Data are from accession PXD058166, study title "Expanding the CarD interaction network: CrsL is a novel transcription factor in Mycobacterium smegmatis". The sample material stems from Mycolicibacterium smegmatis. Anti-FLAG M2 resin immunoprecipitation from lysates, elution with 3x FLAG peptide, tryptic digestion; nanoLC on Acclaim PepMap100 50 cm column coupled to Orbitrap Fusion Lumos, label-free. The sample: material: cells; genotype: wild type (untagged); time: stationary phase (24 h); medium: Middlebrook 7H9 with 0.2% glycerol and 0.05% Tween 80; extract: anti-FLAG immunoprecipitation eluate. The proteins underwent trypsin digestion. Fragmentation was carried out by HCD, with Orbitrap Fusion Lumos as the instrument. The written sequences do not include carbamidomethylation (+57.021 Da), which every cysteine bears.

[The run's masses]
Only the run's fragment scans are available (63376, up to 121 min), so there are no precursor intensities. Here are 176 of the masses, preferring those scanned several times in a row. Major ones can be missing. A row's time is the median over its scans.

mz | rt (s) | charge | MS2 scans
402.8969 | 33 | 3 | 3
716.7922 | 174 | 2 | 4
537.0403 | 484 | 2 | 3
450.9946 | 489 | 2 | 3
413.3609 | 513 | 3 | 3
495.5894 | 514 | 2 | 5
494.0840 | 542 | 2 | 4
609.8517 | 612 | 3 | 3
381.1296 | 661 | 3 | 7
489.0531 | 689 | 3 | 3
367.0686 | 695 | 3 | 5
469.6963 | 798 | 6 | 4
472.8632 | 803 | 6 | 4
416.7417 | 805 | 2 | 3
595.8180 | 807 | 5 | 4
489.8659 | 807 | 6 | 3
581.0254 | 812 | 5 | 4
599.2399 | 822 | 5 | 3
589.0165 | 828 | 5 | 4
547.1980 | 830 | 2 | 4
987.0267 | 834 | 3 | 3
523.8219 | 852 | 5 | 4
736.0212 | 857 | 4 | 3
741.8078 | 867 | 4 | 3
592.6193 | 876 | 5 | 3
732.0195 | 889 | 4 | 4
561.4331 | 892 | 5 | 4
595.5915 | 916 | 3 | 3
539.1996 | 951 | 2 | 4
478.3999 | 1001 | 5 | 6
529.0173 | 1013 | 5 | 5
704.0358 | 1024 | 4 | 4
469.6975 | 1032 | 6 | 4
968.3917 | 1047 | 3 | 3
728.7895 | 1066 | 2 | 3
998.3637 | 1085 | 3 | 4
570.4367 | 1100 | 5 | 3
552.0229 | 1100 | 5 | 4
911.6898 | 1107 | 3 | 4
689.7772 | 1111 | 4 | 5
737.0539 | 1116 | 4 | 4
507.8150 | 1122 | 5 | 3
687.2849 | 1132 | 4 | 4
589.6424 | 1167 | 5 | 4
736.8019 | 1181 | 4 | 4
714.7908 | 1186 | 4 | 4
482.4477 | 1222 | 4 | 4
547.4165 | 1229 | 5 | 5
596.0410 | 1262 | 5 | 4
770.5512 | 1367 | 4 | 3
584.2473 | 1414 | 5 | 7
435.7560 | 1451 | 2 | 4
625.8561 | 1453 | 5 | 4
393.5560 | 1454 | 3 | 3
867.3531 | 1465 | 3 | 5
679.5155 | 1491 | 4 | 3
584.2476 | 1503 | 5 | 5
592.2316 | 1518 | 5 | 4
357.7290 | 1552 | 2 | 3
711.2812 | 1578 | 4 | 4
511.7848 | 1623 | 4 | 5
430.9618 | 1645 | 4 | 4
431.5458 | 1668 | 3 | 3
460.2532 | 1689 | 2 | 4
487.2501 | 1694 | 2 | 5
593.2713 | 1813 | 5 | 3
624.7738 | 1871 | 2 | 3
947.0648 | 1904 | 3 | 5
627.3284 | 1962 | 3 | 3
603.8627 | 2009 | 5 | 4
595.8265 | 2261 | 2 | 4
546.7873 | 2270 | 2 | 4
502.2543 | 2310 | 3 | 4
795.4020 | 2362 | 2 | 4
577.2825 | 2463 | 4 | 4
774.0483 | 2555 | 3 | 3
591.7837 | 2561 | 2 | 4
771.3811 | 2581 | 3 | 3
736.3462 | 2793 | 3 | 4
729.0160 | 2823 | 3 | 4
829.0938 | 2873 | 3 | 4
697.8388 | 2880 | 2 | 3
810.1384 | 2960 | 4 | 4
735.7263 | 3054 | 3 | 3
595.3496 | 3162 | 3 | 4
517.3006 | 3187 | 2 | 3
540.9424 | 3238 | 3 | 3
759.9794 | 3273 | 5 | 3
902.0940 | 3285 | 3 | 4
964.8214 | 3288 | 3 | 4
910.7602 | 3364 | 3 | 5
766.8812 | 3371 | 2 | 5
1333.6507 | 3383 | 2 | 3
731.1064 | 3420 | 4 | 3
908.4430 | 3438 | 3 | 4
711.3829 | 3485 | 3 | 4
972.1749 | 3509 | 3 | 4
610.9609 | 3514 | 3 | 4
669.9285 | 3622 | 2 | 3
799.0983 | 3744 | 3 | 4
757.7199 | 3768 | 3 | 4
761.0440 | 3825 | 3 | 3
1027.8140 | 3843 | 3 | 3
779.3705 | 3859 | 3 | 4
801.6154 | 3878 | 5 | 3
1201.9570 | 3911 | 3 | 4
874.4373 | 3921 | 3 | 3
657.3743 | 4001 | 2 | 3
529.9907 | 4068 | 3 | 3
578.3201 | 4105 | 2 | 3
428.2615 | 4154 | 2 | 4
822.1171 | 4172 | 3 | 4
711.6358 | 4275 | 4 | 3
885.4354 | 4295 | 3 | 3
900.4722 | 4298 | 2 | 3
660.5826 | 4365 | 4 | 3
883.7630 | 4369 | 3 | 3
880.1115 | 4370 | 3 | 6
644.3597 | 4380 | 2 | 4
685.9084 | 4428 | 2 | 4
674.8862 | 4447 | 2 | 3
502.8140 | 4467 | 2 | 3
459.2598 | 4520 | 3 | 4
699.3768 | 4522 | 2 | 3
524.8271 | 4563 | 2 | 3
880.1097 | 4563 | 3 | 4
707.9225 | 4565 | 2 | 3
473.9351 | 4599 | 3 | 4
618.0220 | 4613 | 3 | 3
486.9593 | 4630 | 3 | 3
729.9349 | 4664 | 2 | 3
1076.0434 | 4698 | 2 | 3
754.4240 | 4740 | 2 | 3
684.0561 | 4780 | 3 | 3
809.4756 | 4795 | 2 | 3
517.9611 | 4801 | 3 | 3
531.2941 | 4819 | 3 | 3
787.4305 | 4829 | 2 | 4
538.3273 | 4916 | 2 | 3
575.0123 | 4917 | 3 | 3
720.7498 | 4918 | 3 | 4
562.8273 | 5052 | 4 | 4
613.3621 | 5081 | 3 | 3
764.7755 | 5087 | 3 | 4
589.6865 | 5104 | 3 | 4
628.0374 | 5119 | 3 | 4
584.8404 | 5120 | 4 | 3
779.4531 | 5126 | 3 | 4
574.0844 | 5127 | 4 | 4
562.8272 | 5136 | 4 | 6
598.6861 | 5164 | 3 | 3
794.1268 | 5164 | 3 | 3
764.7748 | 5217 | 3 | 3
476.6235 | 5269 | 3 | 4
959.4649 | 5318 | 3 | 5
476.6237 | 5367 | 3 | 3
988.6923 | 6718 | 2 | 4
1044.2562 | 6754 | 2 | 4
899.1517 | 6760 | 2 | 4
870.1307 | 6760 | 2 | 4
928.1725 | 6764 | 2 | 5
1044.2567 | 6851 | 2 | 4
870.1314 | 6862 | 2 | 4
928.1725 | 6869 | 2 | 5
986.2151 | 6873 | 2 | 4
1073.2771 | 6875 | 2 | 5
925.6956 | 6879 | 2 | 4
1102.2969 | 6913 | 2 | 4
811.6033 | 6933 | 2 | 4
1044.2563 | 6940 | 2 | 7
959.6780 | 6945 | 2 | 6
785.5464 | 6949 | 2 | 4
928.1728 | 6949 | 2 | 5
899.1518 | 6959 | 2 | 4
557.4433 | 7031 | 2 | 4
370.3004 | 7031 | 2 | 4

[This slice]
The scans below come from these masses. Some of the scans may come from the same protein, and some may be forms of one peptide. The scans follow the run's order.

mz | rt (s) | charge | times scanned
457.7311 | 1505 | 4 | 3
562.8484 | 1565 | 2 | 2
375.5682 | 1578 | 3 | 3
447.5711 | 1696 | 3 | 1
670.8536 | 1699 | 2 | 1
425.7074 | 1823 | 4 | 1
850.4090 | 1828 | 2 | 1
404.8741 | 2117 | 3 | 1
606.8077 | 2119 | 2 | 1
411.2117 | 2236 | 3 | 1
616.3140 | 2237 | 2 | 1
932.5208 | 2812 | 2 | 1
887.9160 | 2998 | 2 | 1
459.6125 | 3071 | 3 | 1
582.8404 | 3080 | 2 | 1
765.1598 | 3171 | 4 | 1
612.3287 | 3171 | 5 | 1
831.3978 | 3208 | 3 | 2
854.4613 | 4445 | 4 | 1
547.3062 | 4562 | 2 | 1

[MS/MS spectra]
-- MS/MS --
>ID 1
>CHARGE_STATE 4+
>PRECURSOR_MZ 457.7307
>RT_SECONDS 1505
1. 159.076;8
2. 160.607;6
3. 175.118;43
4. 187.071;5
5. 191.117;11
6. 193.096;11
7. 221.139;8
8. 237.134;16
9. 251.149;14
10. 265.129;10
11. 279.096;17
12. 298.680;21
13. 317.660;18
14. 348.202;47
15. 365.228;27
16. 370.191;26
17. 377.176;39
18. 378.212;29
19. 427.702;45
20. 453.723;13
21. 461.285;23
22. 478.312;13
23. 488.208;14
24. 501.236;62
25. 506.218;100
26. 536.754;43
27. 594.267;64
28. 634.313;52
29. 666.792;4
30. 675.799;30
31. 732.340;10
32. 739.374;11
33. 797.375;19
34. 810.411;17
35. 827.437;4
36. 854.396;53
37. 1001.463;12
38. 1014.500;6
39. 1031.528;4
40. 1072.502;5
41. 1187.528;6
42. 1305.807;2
Peptide: KVHLYDAFGYKESDR
Certainty: 99%
Other candidates: none close
From: Nitrilase/cyanide hydratase and apolipoprotein N-acyltransferase (MSMEG_3347, A0QXL6)
Labelled peaks:
m/z 506.22: y4
m/z 594.27: y10^2
m/z 501.24: y8^2
m/z 854.40: y7
m/z 634.31: y5
m/z 348.20: b3-17
m/z 427.70: y7^2
m/z 536.75: y9^2
m/z 175.12: y1
m/z 377.18: y3
m/z 675.80: y11^2
m/z 365.23: b3
m/z 370.19: b6-17^2
m/z 461.29: b4-17
m/z 797.38: y6
m/z 317.66: y5^2
m/z 279.10: internal-YD
m/z 810.41: b7-17
m/z 237.13: internal-VH
m/z 488.21: y4-18
m/z 251.15: internal-HL
m/z 478.31: b4
m/z 1001.46: y8
m/z 739.37: b6-17
m/z 732.34: y12^2
m/z 159.08: internal-DA-28
m/z 1014.50: b9-17
m/z 1187.53: y10
m/z 1072.50: y9
m/z 187.07: internal-DA
m/z 666.79: y11-18^2
m/z 1031.53: b9
m/z 827.44: b7

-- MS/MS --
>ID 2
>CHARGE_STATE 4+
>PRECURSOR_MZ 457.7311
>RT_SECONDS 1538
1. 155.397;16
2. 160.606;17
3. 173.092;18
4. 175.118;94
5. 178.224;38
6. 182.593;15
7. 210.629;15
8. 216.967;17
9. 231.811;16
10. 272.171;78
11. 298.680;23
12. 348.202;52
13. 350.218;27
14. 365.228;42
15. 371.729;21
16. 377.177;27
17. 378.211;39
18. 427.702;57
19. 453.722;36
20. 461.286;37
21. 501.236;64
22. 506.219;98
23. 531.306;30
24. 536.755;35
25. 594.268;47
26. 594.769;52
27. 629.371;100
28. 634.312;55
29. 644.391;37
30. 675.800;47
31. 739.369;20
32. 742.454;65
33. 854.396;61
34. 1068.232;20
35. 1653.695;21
The same precursor as scan 1. The peaks in common include that scan's y4, y5, y7, y7^2, y8^2, y9^2, y10^2 and y11^2.
Peptide: KVHLYDAFGYKESDR
Certainty: 99%
Other candidates: none close
From: Nitrilase/cyanide hydratase and apolipoprotein N-acyltransferase (MSMEG_3347, A0QXL6)
Labelled peaks:
m/z 506.22: y4
m/z 175.12: y1
m/z 501.24: y8^2
m/z 854.40: y7
m/z 427.70: y7^2
m/z 634.31: y5
m/z 348.20: b3-17
m/z 594.77: y10^2 13C
m/z 594.27: y10^2
m/z 675.80: y11^2
m/z 365.23: b3
m/z 461.29: b4-17
m/z 536.76: y9^2
m/z 350.22: internal-VHL
m/z 377.18: y3
m/z 739.37: b6-17

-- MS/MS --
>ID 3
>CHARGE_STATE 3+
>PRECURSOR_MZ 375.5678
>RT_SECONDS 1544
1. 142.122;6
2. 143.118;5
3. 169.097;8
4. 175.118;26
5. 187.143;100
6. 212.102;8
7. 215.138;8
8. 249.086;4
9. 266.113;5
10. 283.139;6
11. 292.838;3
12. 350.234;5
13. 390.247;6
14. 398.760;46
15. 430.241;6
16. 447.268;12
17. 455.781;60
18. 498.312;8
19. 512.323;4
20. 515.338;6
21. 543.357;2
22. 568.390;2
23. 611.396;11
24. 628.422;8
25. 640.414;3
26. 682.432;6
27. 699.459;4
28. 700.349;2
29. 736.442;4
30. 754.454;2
Peptide: TINPALALRR
Certainty: 99%
Other candidates: none close
From: Nitrilase/cyanide hydratase and apolipoprotein N-acyltransferase (MSMEG_3347, A0QXL6)
Labelled peaks:
m/z 187.14: a2
m/z 455.78: y8^2
m/z 398.76: y7^2
m/z 175.12: y1
m/z 447.27: y8-17^2
m/z 611.40: y5-17
m/z 212.10: internal-NP
m/z 169.10: internal-PA
m/z 498.31: y4-17
m/z 215.14: b2
m/z 628.42: y5
m/z 682.43: y6-17
m/z 390.25: y7-17^2
m/z 515.34: y4
m/z 283.14: internal-NPA
m/z 350.23: y6^2
m/z 512.32: y9^2
m/z 699.46: y6

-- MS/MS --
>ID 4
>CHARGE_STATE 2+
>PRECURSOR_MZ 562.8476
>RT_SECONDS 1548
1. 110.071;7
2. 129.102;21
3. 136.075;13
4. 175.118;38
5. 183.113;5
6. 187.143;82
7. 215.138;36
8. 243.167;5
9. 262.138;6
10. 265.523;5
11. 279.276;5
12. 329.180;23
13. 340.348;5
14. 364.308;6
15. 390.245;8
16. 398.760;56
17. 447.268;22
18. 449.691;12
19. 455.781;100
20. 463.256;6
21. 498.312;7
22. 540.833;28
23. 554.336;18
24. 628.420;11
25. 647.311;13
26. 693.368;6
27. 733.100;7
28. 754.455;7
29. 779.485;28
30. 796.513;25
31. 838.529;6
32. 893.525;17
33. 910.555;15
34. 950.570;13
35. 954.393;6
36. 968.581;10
Same neutral mass as scan 3, at another charge and at about the same time. The peaks in common include that scan's b2, y1, y5, y7^2 and y8^2.
Peptide: TINPALALRR
Certainty: 90%
Other candidates: none close
From: Nitrilase/cyanide hydratase and apolipoprotein N-acyltransferase (MSMEG_3347, A0QXL6)
Labelled peaks:
m/z 455.78: y8^2
m/z 187.14: a2
m/z 398.76: y7^2
m/z 175.12: y1
m/z 215.14: b2
m/z 779.49: y7-17
m/z 796.51: y7
m/z 329.18: b3
m/z 447.27: y8-17^2
m/z 554.34: parent-17^2
m/z 893.53: y8-17
m/z 910.56: y8
m/z 950.57: b9
m/z 628.42: y5
m/z 390.25: y7-17^2
m/z 498.31: y4-17

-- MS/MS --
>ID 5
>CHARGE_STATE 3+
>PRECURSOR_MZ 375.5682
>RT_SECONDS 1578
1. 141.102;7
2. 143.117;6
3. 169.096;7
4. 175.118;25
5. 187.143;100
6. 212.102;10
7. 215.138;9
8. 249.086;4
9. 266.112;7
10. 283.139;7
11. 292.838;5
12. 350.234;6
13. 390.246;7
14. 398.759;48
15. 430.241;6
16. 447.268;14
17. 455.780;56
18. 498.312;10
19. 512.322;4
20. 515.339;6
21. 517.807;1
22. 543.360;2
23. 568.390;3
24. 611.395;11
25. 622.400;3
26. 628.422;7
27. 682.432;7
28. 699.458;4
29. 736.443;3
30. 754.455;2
Same precursor as scan 3. Recurring here: that scan's y1, y4, y5, y6, y6^2, y7^2, y8^2 and y9^2.
Peptide: TINPALALRR
Certainty: 99%
Other candidates: none close
From: Nitrilase/cyanide hydratase and apolipoprotein N-acyltransferase (MSMEG_3347, A0QXL6)
Labelled peaks:
m/z 187.14: a2
m/z 455.78: y8^2
m/z 398.76: y7^2
m/z 175.12: y1
m/z 447.27: y8-17^2
m/z 611.40: y5-17
m/z 212.10: internal-NP
m/z 498.31: y4-17
m/z 215.14: b2
m/z 169.10: internal-PA
m/z 628.42: y5
m/z 682.43: y6-17
m/z 390.25: y7-17^2
m/z 283.14: internal-NPA
m/z 141.10: internal-PA-28
m/z 350.23: y6^2
m/z 515.34: y4
m/z 512.32: y9^2
m/z 699.46: y6
m/z 622.40: internal-PALALR

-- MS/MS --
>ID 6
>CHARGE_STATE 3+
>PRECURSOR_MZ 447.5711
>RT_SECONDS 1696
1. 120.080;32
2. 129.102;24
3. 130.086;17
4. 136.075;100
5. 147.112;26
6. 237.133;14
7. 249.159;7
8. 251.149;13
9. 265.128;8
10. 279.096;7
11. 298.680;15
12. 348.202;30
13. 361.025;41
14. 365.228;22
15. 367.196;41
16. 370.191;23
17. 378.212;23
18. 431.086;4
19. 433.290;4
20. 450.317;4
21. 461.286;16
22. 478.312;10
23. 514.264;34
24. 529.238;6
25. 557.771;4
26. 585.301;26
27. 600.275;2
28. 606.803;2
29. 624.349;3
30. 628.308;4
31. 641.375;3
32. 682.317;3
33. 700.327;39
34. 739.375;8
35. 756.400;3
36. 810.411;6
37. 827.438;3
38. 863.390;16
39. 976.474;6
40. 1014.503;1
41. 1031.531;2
Against scan 1, this peptide measures about 487.20 Da lighter. Recurring here: that scan's b3, b4, b7 and b9. Shifted by that mass: scan 1's y5 to 147.11 (y1 here), y7 to 367.20 (y3 here), y8 to 514.26 (y4 here), y9 to 585.30 (y5 here), y10 to 700.33 (y6 here).
Peptide: KVHLYDAFGYK
Certainty: 99%
Other candidates: none close
From: Nitrilase/cyanide hydratase and apolipoprotein N-acyltransferase (MSMEG_3347, A0QXL6)
Labelled peaks:
m/z 136.08: immonium Y
m/z 367.20: y3
m/z 700.33: y6
m/z 514.26: y4
m/z 120.08: immonium F
m/z 348.20: b3-17
m/z 585.30: y5
m/z 147.11: y1
m/z 129.10: y1-18
m/z 370.19: b6-17^2
m/z 365.23: b3
m/z 130.09: y1-17
m/z 863.39: y7
m/z 461.29: b4-17
m/z 237.13: internal-VH
m/z 251.15: internal-HL
m/z 478.31: b4
m/z 739.38: b6-17
m/z 279.10: internal-YD
m/z 810.41: b7-17
m/z 976.47: y8
m/z 529.24: internal-HLYD
m/z 450.32: a4
m/z 682.32: y6-18
m/z 827.44: b7
m/z 756.40: b6
m/z 624.35: b5-17
m/z 641.38: b5
m/z 606.80: y10^2
m/z 1031.53: b9
m/z 1014.50: b9-17

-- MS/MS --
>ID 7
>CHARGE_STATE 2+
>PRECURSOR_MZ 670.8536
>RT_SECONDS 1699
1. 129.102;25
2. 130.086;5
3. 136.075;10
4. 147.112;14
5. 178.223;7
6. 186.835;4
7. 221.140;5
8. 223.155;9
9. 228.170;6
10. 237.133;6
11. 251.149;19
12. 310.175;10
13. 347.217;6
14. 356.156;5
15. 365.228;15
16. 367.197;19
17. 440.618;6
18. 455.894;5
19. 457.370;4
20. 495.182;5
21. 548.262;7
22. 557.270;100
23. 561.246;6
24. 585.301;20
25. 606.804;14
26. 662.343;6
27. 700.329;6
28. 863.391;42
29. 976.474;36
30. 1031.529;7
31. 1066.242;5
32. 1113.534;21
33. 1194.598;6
The same neutral mass as scan 6, in a different charge state and at about the same time. The peaks in common include that scan's b9, y1, y3, y5, y6, y7, y8 and y10^2.
Peptide: KVHLYDAFGYK
Certainty: 99%
Other candidates: none close
From: Nitrilase/cyanide hydratase and apolipoprotein N-acyltransferase (MSMEG_3347, A0QXL6)
Labelled peaks:
m/z 557.27: y9^2
m/z 863.39: y7
m/z 976.47: y8
m/z 129.10: y1-18
m/z 1113.53: y9
m/z 585.30: y5
m/z 367.20: y3
m/z 251.15: internal-HL
m/z 365.23: b3
m/z 147.11: y1
m/z 606.80: y10^2
m/z 136.08: immonium Y
m/z 310.18: y2
m/z 223.16: internal-HL-28
m/z 548.26: y9-18^2
m/z 1031.53: b9
m/z 228.17: b2
m/z 1194.60: b10
m/z 700.33: y6
m/z 347.22: b3-18
m/z 662.34: parent-17^2
m/z 237.13: internal-VH
m/z 130.09: y1-17

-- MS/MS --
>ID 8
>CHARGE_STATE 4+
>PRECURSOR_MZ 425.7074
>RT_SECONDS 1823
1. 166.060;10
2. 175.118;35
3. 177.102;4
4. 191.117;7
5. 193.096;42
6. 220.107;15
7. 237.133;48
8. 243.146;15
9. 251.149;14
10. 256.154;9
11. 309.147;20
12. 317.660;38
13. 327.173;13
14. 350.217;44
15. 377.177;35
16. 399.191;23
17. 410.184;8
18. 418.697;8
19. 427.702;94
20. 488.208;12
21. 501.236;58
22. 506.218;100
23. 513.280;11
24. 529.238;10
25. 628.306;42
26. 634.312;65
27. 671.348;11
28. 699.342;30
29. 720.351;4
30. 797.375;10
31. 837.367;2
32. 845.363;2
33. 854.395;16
Compared with scan 1, this peptide measures about 128.09 Da lighter. The peaks in common include scan 1's y3, y4, y5, y5^2, y6, y7, y7^2 and y8^2. Moved by the same mass: scan 1's b3 to 237.13 (b2 here), b4 to 350.22 (b3 here), b7 to 699.34 (b6 here).
Peptide: VHLYDAFGYKESDR
Certainty: 99%
Other candidates: none close
From: Nitrilase/cyanide hydratase and apolipoprotein N-acyltransferase (MSMEG_3347, A0QXL6)
Labelled peaks:
m/z 506.22: y4
m/z 427.70: y7^2
m/z 634.31: y5
m/z 501.24: y8^2
m/z 237.13: b2
m/z 350.22: b3
m/z 628.31: b5
m/z 317.66: y5^2
m/z 175.12: y1
m/z 377.18: y3
m/z 699.34: b6
m/z 399.19: y6^2
m/z 309.15: y5-17^2
m/z 854.40: y7
m/z 251.15: internal-HL
m/z 488.21: y4-18
m/z 671.35: a6
m/z 513.28: b4
m/z 529.24: internal-HLYD
m/z 797.38: y6
m/z 418.70: y7-18^2
m/z 837.37: y7-17

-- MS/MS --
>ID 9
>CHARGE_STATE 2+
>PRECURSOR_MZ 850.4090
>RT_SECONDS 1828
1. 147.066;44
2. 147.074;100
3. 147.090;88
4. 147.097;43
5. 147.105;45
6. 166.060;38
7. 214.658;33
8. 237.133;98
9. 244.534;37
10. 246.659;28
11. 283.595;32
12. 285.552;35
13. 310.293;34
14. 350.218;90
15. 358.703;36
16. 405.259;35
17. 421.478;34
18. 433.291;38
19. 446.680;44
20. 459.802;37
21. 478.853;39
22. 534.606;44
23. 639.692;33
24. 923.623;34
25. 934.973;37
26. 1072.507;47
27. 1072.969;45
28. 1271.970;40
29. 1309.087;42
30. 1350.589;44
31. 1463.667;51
Compared with scan 1, the neutral mass is about 128.09 Da lighter. The peaks in common include scan 1's y9. Moved by the same mass: that scan's b3 to 237.13 (b2 here), b4 to 350.22 (b3 here).
Peptide: VHLYDAFGYKESDR
Certainty: 60%
Other candidates: none close
From: Nitrilase/cyanide hydratase and apolipoprotein N-acyltransferase (MSMEG_3347, A0QXL6), if the peptide is right
Labelled peaks:
m/z 237.13: b2
m/z 350.22: b3
m/z 1463.67: y12
m/z 1072.51: y9
m/z 1350.59: y11

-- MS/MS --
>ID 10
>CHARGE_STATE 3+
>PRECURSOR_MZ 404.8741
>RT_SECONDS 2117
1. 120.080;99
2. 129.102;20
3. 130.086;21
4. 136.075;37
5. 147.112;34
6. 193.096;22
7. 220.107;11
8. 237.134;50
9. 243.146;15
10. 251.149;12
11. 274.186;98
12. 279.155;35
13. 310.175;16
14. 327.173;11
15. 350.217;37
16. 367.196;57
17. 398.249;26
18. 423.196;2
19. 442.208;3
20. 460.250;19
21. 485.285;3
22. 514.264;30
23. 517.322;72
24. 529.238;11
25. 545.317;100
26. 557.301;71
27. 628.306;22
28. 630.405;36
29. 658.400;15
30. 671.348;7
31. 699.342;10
Against scan 6, the neutral mass is about 128.09 Da lighter. The peaks in common include that scan's y1, y3 and y4. Shifted by that mass: scan 6's b3 to 237.13 (b2 here), b4 to 350.22 (b3 here), b6 to 628.31 (b5 here), b7 to 699.34 (b6 here).
Peptide: VHLYDAFGYK
Certainty: 99%
Other candidates: none close
From: Nitrilase/cyanide hydratase and apolipoprotein N-acyltransferase (MSMEG_3347, A0QXL6)
Labelled peaks:
m/z 120.08: immonium F
m/z 367.20: y3
m/z 237.13: b2
m/z 350.22: b3
m/z 136.08: immonium Y
m/z 147.11: y1
m/z 514.26: y4
m/z 628.31: b5
m/z 130.09: y1-17
m/z 129.10: y1-18
m/z 310.18: y2
m/z 251.15: internal-HL
m/z 529.24: internal-HLYD
m/z 699.34: b6
m/z 671.35: a6
m/z 423.20: y7-18^2
Further peaks fit a co-eluting peptide: RLAGFLPADVR, 3+, precursor 405.57. Ions: y2 274.19, b4 398.25, y4 460.25, b5 545.32, y5 557.30, b6 658.40

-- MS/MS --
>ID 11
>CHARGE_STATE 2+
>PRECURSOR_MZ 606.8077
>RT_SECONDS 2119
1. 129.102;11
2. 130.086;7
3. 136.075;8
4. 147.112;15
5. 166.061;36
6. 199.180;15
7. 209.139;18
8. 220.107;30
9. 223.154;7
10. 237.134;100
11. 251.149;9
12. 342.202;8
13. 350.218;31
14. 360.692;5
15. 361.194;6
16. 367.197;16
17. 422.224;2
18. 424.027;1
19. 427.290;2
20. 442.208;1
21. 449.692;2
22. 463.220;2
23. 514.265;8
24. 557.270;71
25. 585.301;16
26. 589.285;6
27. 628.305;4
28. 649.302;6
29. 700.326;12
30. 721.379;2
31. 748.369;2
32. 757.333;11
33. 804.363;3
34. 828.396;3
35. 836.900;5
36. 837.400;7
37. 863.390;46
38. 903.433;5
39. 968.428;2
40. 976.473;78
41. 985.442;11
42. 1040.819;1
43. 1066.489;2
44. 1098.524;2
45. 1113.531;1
Same neutral mass as scan 10, in a different charge state and at about the same time. Recurring here: scan 10's b2, b3, b5, y1, y3 and y4.
Peptide: VHLYDAFGYK
Certainty: 99%
Other candidates: none close
From: Nitrilase/cyanide hydratase and apolipoprotein N-acyltransferase (MSMEG_3347, A0QXL6)
Labelled peaks:
m/z 237.13: b2
m/z 976.47: y8
m/z 557.27: y9^2
m/z 863.39: y7
m/z 350.22: b3
m/z 209.14: a2
m/z 367.20: y3
m/z 585.30: y5
m/z 147.11: y1
m/z 700.33: y6
m/z 129.10: y1-18
m/z 251.15: internal-HL
m/z 136.08: immonium Y
m/z 514.27: y4
m/z 223.15: internal-HL-28
m/z 130.09: y1-17
m/z 903.43: b8
m/z 628.31: b5
m/z 828.40: b7-18
m/z 463.22: internal-LYDA
m/z 1066.49: b9
m/z 1113.53: y9
Further peaks fit a co-eluting peptide: ILDIGYDSSTK, 2+, precursor 606.31. Ions: b3 342.20, y4 422.22, y7 757.33, y9 985.44, y10 1098.52

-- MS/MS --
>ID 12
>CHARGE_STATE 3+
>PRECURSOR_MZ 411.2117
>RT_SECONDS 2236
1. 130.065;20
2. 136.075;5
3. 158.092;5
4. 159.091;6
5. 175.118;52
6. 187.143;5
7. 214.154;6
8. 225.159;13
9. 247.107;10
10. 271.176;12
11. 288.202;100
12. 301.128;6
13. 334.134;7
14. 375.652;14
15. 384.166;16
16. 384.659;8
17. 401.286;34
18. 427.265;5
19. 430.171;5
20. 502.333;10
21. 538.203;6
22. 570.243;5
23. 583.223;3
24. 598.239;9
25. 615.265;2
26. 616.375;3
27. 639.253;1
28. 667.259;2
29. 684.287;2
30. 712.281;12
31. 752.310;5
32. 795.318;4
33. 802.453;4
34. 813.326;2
Peptide: EYHWNTLLR
Certainty: 99%
Other candidates: none close
From: Nitrilase/cyanide hydratase and apolipoprotein N-acyltransferase (MSMEG_3347, A0QXL6)
Labelled peaks:
m/z 288.20: y2
m/z 175.12: y1
m/z 401.29: y3
m/z 712.28: b5-18
m/z 271.18: y2-17
m/z 502.33: y4
m/z 598.24: b4-18
m/z 301.13: internal-YH
m/z 159.09: immonium W
m/z 158.09: y1-17
m/z 136.08: immonium Y
m/z 430.17: b3
m/z 802.45: y6
m/z 616.38: y5
m/z 813.33: b6-18

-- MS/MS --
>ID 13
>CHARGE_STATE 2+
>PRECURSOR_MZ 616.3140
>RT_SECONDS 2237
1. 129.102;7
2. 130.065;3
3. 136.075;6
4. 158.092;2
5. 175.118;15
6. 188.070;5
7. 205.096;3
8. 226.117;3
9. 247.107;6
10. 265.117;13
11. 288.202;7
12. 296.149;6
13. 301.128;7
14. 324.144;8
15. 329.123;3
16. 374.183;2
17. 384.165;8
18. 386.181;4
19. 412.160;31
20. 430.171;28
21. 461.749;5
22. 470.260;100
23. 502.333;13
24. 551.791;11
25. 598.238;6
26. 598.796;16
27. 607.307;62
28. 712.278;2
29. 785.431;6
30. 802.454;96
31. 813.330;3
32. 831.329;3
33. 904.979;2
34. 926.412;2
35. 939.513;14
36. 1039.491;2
The same neutral mass as scan 12, in a different charge state and at about the same time. Shared peaks include scan 12's b3, y1, y2, y4 and y6.
Peptide: EYHWNTLLR
Certainty: 99%
Other candidates: none close
From: Nitrilase/cyanide hydratase and apolipoprotein N-acyltransferase (MSMEG_3347, A0QXL6)
Labelled peaks:
m/z 470.26: y7^2
m/z 802.45: y6
m/z 607.31: parent-18^2
m/z 412.16: b3-18
m/z 430.17: b3
m/z 175.12: y1
m/z 939.51: y7
m/z 502.33: y4
m/z 265.12: a2
m/z 551.79: y8^2
m/z 324.14: internal-HW
m/z 288.20: y2
m/z 301.13: internal-YH
m/z 136.08: immonium Y
m/z 785.43: y6-17
m/z 296.15: internal-HW-28
m/z 598.24: b4-18
m/z 461.75: y7-17^2
m/z 813.33: b6-18
m/z 158.09: y1-17
m/z 712.28: b5-18
m/z 926.41: b7-18
m/z 1039.49: b8-18

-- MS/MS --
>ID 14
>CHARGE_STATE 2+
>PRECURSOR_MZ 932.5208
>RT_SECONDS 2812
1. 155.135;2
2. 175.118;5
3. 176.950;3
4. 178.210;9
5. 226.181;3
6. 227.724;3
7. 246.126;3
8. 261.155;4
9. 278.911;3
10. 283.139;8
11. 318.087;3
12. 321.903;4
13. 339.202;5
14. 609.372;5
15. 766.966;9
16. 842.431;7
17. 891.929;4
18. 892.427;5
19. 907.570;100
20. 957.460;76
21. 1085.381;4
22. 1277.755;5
Peptide: ESDRVIAADPAIPQLLR
Certainty: 90%
Other candidates: none close
From: Nitrilase/cyanide hydratase and apolipoprotein N-acyltransferase (MSMEG_3347, A0QXL6)
Labelled peaks:
m/z 907.57: y8
m/z 957.46: b9
m/z 766.97: y14^2
m/z 842.43: b8
m/z 1277.76: y12
m/z 175.12: y1
m/z 339.20: internal-IPQ
m/z 609.37: y5-17

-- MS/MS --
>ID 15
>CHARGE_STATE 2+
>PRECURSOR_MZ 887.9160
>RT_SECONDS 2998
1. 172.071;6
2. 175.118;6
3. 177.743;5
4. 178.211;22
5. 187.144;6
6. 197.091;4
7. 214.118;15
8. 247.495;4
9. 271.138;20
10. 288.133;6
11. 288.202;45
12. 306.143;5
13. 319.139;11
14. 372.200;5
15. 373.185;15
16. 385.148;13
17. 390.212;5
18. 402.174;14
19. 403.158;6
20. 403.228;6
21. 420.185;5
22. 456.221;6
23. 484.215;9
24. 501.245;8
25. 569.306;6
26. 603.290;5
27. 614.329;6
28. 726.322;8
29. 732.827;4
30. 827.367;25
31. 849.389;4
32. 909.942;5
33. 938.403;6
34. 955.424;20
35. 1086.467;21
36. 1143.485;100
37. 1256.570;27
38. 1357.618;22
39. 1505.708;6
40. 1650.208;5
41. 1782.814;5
Peptide: VNGFTIGMQTCYDLR
Certainty: 99%
Other candidates: none close
From: Nitrilase/cyanide hydratase and apolipoprotein N-acyltransferase (MSMEG_3347, A0QXL6)
Labelled peaks:
m/z 1143.49: y9
m/z 288.20: y2
m/z 1256.57: y10
m/z 827.37: y6
m/z 1357.62: y11
m/z 1086.47: y8
m/z 271.14: b3
m/z 955.42: y7
m/z 214.12: b2
m/z 319.14: internal-NGF
m/z 501.25: b5-18
m/z 726.32: y5
m/z 403.23: y3
m/z 172.07: internal-NG
m/z 175.12: y1
m/z 614.33: b6-18
m/z 288.13: internal-GFT-18
m/z 938.40: y7-17
m/z 420.19: internal-NGFT
m/z 306.14: internal-GFT
m/z 197.09: b2-17

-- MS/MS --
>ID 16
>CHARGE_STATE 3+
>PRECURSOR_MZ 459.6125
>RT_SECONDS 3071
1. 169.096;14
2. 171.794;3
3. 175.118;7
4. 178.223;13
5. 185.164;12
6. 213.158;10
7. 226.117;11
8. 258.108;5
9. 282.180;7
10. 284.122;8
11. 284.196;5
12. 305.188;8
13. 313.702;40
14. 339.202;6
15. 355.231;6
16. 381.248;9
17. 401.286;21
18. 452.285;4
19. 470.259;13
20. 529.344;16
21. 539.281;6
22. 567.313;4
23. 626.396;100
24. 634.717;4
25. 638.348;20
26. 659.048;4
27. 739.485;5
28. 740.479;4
Peptide: VIAADPAIPQLLR
Certainty: 99%
Other candidates: none close
From: Nitrilase/cyanide hydratase and apolipoprotein N-acyltransferase (MSMEG_3347, A0QXL6)
Labelled peaks:
m/z 626.40: y5
m/z 313.70: y5^2
m/z 401.29: y3
m/z 638.35: b7
m/z 529.34: y4
m/z 169.10: internal-PA
m/z 470.26: b5
m/z 185.16: a2
m/z 226.12: internal-PQ
m/z 213.16: b2
m/z 305.19: y5-17^2
m/z 284.12: internal-ADP
m/z 175.12: y1
m/z 282.18: internal-PAI
m/z 339.20: internal-IPQ
m/z 355.23: b4
m/z 284.20: b3
m/z 739.49: y6
m/z 258.11: internal-AAD
m/z 452.29: internal-IPQL
m/z 567.31: b6

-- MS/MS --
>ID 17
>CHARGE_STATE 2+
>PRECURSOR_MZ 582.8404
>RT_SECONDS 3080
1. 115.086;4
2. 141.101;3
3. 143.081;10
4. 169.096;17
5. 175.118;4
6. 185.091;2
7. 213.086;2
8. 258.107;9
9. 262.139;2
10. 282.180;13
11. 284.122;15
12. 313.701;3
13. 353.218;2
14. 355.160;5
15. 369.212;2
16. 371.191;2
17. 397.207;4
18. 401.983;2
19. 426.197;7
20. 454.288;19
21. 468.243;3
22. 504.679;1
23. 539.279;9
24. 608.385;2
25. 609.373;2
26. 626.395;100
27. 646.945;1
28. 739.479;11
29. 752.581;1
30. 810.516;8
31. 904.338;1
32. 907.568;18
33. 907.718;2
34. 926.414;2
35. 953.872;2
Compared with scan 16, the neutral mass is about 212.15 Da lighter. Recurring here: that scan's y1, y5, y5^2 and y6. Moved by the same mass: scan 16's b4 to 143.08 (b2 here), b5 to 258.11 (b3 here), b6 to 355.16 (b4 here), b7 to 426.20 (b5 here).
Peptide: AADPAIPQLLR
Certainty: 99%
Other candidates: none close
From: Nitrilase/cyanide hydratase and apolipoprotein N-acyltransferase (MSMEG_3347, A0QXL6)
Labelled peaks:
m/z 626.40: y5
m/z 454.29: y8^2
m/z 907.57: y8
m/z 169.10: internal-PA
m/z 284.12: internal-ADP
m/z 282.18: internal-PAI
m/z 739.48: y6
m/z 143.08: b2
m/z 258.11: b3
m/z 539.28: b6
m/z 810.52: y7
m/z 426.20: b5
m/z 355.16: b4
m/z 115.09: a2
m/z 175.12: y1
m/z 397.21: internal-DPAI
m/z 141.10: internal-PA-28
m/z 313.70: y5^2
m/z 185.09: internal-DP-28
m/z 213.09: internal-DP
m/z 609.37: y5-17

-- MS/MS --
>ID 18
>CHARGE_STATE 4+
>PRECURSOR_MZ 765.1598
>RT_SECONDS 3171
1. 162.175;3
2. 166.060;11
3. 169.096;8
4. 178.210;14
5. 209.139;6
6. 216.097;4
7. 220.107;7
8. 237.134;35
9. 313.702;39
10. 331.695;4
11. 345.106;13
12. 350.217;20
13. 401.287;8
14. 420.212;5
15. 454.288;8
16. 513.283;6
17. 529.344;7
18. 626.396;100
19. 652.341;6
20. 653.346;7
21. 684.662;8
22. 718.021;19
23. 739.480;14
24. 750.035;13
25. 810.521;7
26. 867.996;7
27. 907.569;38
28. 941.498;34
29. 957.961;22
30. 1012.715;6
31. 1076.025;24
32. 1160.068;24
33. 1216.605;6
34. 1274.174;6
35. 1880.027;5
Compared with scan 8, the neutral mass is about 1357.81 Da heavier. Recurring here: scan 8's b2, b3 and b4.
Peptide: VHLYDAFGYKESDRVIAADPAIPQLLR
Certainty: 90%
Other candidates: none close
From: Nitrilase/cyanide hydratase and apolipoprotein N-acyltransferase (MSMEG_3347, A0QXL6)
Labelled peaks:
m/z 626.40: y5
m/z 313.70: y5^2
m/z 907.57: y8
m/z 237.13: b2
m/z 1076.03: b19^2
m/z 1160.07: b21^2
m/z 350.22: b3
m/z 739.48: y6
m/z 750.04: b20^3
m/z 169.10: internal-PA
m/z 454.29: y8^2
m/z 401.29: y3
m/z 810.52: y7
m/z 529.34: y4
m/z 868.00: y16^2
m/z 1216.61: b22^2
m/z 513.28: b4
m/z 209.14: a2

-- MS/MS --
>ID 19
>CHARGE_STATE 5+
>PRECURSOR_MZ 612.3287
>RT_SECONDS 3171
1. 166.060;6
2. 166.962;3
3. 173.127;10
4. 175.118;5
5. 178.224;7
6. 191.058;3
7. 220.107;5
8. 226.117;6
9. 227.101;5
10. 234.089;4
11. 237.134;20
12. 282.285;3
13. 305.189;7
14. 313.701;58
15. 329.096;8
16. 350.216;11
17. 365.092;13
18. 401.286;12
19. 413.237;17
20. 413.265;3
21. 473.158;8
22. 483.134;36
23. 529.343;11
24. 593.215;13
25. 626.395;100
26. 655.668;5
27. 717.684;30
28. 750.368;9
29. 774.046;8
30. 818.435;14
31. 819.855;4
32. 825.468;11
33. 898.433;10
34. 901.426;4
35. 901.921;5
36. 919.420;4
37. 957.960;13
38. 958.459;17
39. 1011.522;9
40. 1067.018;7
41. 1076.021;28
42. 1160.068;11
The same neutral mass as scan 18, at another charge and at about the same time. Recurring here: scan 18's b2, b3, b19^2, b21^2, y3, y4, y5 and y5^2.
Peptide: VHLYDAFGYKESDRVIAADPAIPQLLR
Certainty: 90%
Other candidates: none close
From: Nitrilase/cyanide hydratase and apolipoprotein N-acyltransferase (MSMEG_3347, A0QXL6)
Labelled peaks:
m/z 626.40: y5
m/z 313.70: y5^2
m/z 717.68: b19^3
m/z 1076.02: b19^2
m/z 237.13: b2
m/z 401.29: y3
m/z 529.34: y4
m/z 350.22: b3
m/z 1160.07: b21^2
m/z 305.19: y5-17^2
m/z 1067.02: b19-18^2
m/z 226.12: internal-PQ
m/z 655.67: b17^3
m/z 175.12: y1

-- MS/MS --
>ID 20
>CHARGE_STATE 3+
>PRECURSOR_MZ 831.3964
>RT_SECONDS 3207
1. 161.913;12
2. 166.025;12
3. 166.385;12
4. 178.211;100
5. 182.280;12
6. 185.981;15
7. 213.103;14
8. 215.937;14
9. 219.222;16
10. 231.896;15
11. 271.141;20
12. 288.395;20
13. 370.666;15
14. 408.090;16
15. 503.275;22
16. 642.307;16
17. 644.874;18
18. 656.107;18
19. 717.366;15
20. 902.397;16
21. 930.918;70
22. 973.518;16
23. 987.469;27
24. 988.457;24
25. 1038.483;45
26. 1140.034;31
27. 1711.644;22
Peptide: VNGFTIGMQTCYDLRFPETSR
Certainty: 90%
Other candidates: none close
From: Nitrilase/cyanide hydratase and apolipoprotein N-acyltransferase (MSMEG_3347, A0QXL6)
Labelled peaks:
m/z 930.92: y15^2
m/z 1140.03: y19^2
m/z 987.47: y16^2
m/z 503.28: y8^2
m/z 271.14: b3
m/z 902.40: y14^2

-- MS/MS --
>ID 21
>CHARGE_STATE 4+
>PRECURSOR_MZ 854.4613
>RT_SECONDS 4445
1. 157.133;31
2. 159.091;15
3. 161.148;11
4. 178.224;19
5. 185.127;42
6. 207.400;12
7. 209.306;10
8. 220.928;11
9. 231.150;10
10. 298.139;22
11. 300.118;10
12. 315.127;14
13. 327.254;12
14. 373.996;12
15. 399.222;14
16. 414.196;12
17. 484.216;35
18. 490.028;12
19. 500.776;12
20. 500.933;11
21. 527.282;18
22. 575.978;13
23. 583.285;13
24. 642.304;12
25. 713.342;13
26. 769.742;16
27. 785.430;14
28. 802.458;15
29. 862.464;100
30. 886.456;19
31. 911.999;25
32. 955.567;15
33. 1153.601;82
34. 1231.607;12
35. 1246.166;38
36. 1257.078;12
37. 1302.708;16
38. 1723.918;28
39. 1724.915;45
Peptide: ALVDAGADVIALPAEWVPGPLKEYHWNTLLR
Certainty: 90%
Other candidates: none close
From: Nitrilase/cyanide hydratase and apolipoprotein N-acyltransferase (MSMEG_3347, A0QXL6)
Labelled peaks:
m/z 862.46: y14^2
m/z 1153.60: y19^2
m/z 1724.92: y14 13C
m/z 185.13: b2
m/z 484.22: internal-PAEW
m/z 157.13: a2
m/z 1723.92: y14
m/z 912.00: y15^2
m/z 298.14: internal-PAE
m/z 527.28: b6
m/z 802.46: y6
m/z 159.09: immonium W
m/z 399.22: b4
m/z 315.13: internal-DAGA
m/z 785.43: y12^2
m/z 583.29: internal-PAEWV
m/z 713.34: b8
m/z 1231.61: y9

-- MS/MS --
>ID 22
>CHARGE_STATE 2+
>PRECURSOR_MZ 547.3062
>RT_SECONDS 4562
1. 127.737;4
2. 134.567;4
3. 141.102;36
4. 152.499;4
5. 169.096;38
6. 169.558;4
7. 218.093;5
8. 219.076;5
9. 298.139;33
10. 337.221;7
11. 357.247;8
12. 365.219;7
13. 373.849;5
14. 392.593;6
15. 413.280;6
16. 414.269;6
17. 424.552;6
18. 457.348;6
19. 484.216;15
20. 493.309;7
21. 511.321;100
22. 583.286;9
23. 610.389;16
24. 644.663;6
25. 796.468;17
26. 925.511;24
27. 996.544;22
Peptide: PAEWVPGPLK
Certainty: 99%
Other candidates: none close
From: Nitrilase/cyanide hydratase and apolipoprotein N-acyltransferase (MSMEG_3347, A0QXL6)
Labelled peaks:
m/z 511.32: y5
m/z 169.10: b2
m/z 141.10: a2
m/z 298.14: b3
m/z 925.51: y8
m/z 996.54: y9
m/z 796.47: y7
m/z 610.39: y6
m/z 484.22: b4
m/z 583.29: b5
m/z 357.25: y3
m/z 365.22: internal-PGPL
m/z 414.27: y4

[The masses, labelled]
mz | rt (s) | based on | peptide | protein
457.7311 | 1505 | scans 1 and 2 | KVHLYDAFGYKESDR | Nitrilase/cyanide hydratase and apolipoprotein N-acyltransferase (A0QXL6)
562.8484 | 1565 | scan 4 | TINPALALRR | Nitrilase/cyanide hydratase and apolipoprotein N-acyltransferase (A0QXL6)
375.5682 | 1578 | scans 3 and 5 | TINPALALRR | Nitrilase/cyanide hydratase and apolipoprotein N-acyltransferase (A0QXL6)
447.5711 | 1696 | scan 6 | KVHLYDAFGYK | Nitrilase/cyanide hydratase and apolipoprotein N-acyltransferase (A0QXL6)
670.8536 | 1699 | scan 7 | KVHLYDAFGYK | Nitrilase/cyanide hydratase and apolipoprotein N-acyltransferase (A0QXL6)
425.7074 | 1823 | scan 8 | VHLYDAFGYKESDR | Nitrilase/cyanide hydratase and apolipoprotein N-acyltransferase (A0QXL6)
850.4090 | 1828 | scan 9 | VHLYDAFGYKESDR (uncertain) | Nitrilase/cyanide hydratase and apolipoprotein N-acyltransferase (A0QXL6), if the peptide is right
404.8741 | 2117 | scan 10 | VHLYDAFGYK | Nitrilase/cyanide hydratase and apolipoprotein N-acyltransferase (A0QXL6)
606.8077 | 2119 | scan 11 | VHLYDAFGYK | Nitrilase/cyanide hydratase and apolipoprotein N-acyltransferase (A0QXL6)
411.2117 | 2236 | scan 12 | EYHWNTLLR | Nitrilase/cyanide hydratase and apolipoprotein N-acyltransferase (A0QXL6)
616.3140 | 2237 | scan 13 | EYHWNTLLR | Nitrilase/cyanide hydratase and apolipoprotein N-acyltransferase (A0QXL6)
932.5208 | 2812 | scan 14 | ESDRVIAADPAIPQLLR | Nitrilase/cyanide hydratase and apolipoprotein N-acyltransferase (A0QXL6)
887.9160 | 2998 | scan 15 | VNGFTIGMQTCYDLR | Nitrilase/cyanide hydratase and apolipoprotein N-acyltransferase (A0QXL6)
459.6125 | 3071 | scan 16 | VIAADPAIPQLLR | Nitrilase/cyanide hydratase and apolipoprotein N-acyltransferase (A0QXL6)
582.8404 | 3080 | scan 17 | AADPAIPQLLR | Nitrilase/cyanide hydratase and apolipoprotein N-acyltransferase (A0QXL6)
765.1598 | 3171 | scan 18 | VHLYDAFGYKESDRVIAADPAIPQLLR | Nitrilase/cyanide hydratase and apolipoprotein N-acyltransferase (A0QXL6)
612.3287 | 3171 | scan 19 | VHLYDAFGYKESDRVIAADPAIPQLLR | Nitrilase/cyanide hydratase and apolipoprotein N-acyltransferase (A0QXL6)
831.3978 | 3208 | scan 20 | VNGFTIGMQTCYDLRFPETSR | Nitrilase/cyanide hydratase and apolipoprotein N-acyltransferase (A0QXL6)
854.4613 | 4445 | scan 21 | ALVDAGADVIALPAEWVPGPLKEYHWNTLLR | Nitrilase/cyanide hydratase and apolipoprotein N-acyltransferase (A0QXL6)
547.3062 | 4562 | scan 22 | PAEWVPGPLK | Nitrilase/cyanide hydratase and apolipoprotein N-acyltransferase (A0QXL6)

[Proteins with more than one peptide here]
- Scans 1, 2, 3, 4, 5, 6, 7, 8, 10, 11, 12, 13, 14, 15, 16, 17, 18, 19, 20, 21 and 22: 14 peptides of Nitrilase/cyanide hydratase and apolipoprotein N-acyltransferase (MSMEG_3347, A0QXL6). These scans cover residues 112-191 and 249-258 of its 265 residues. Scan 9 may belong here too.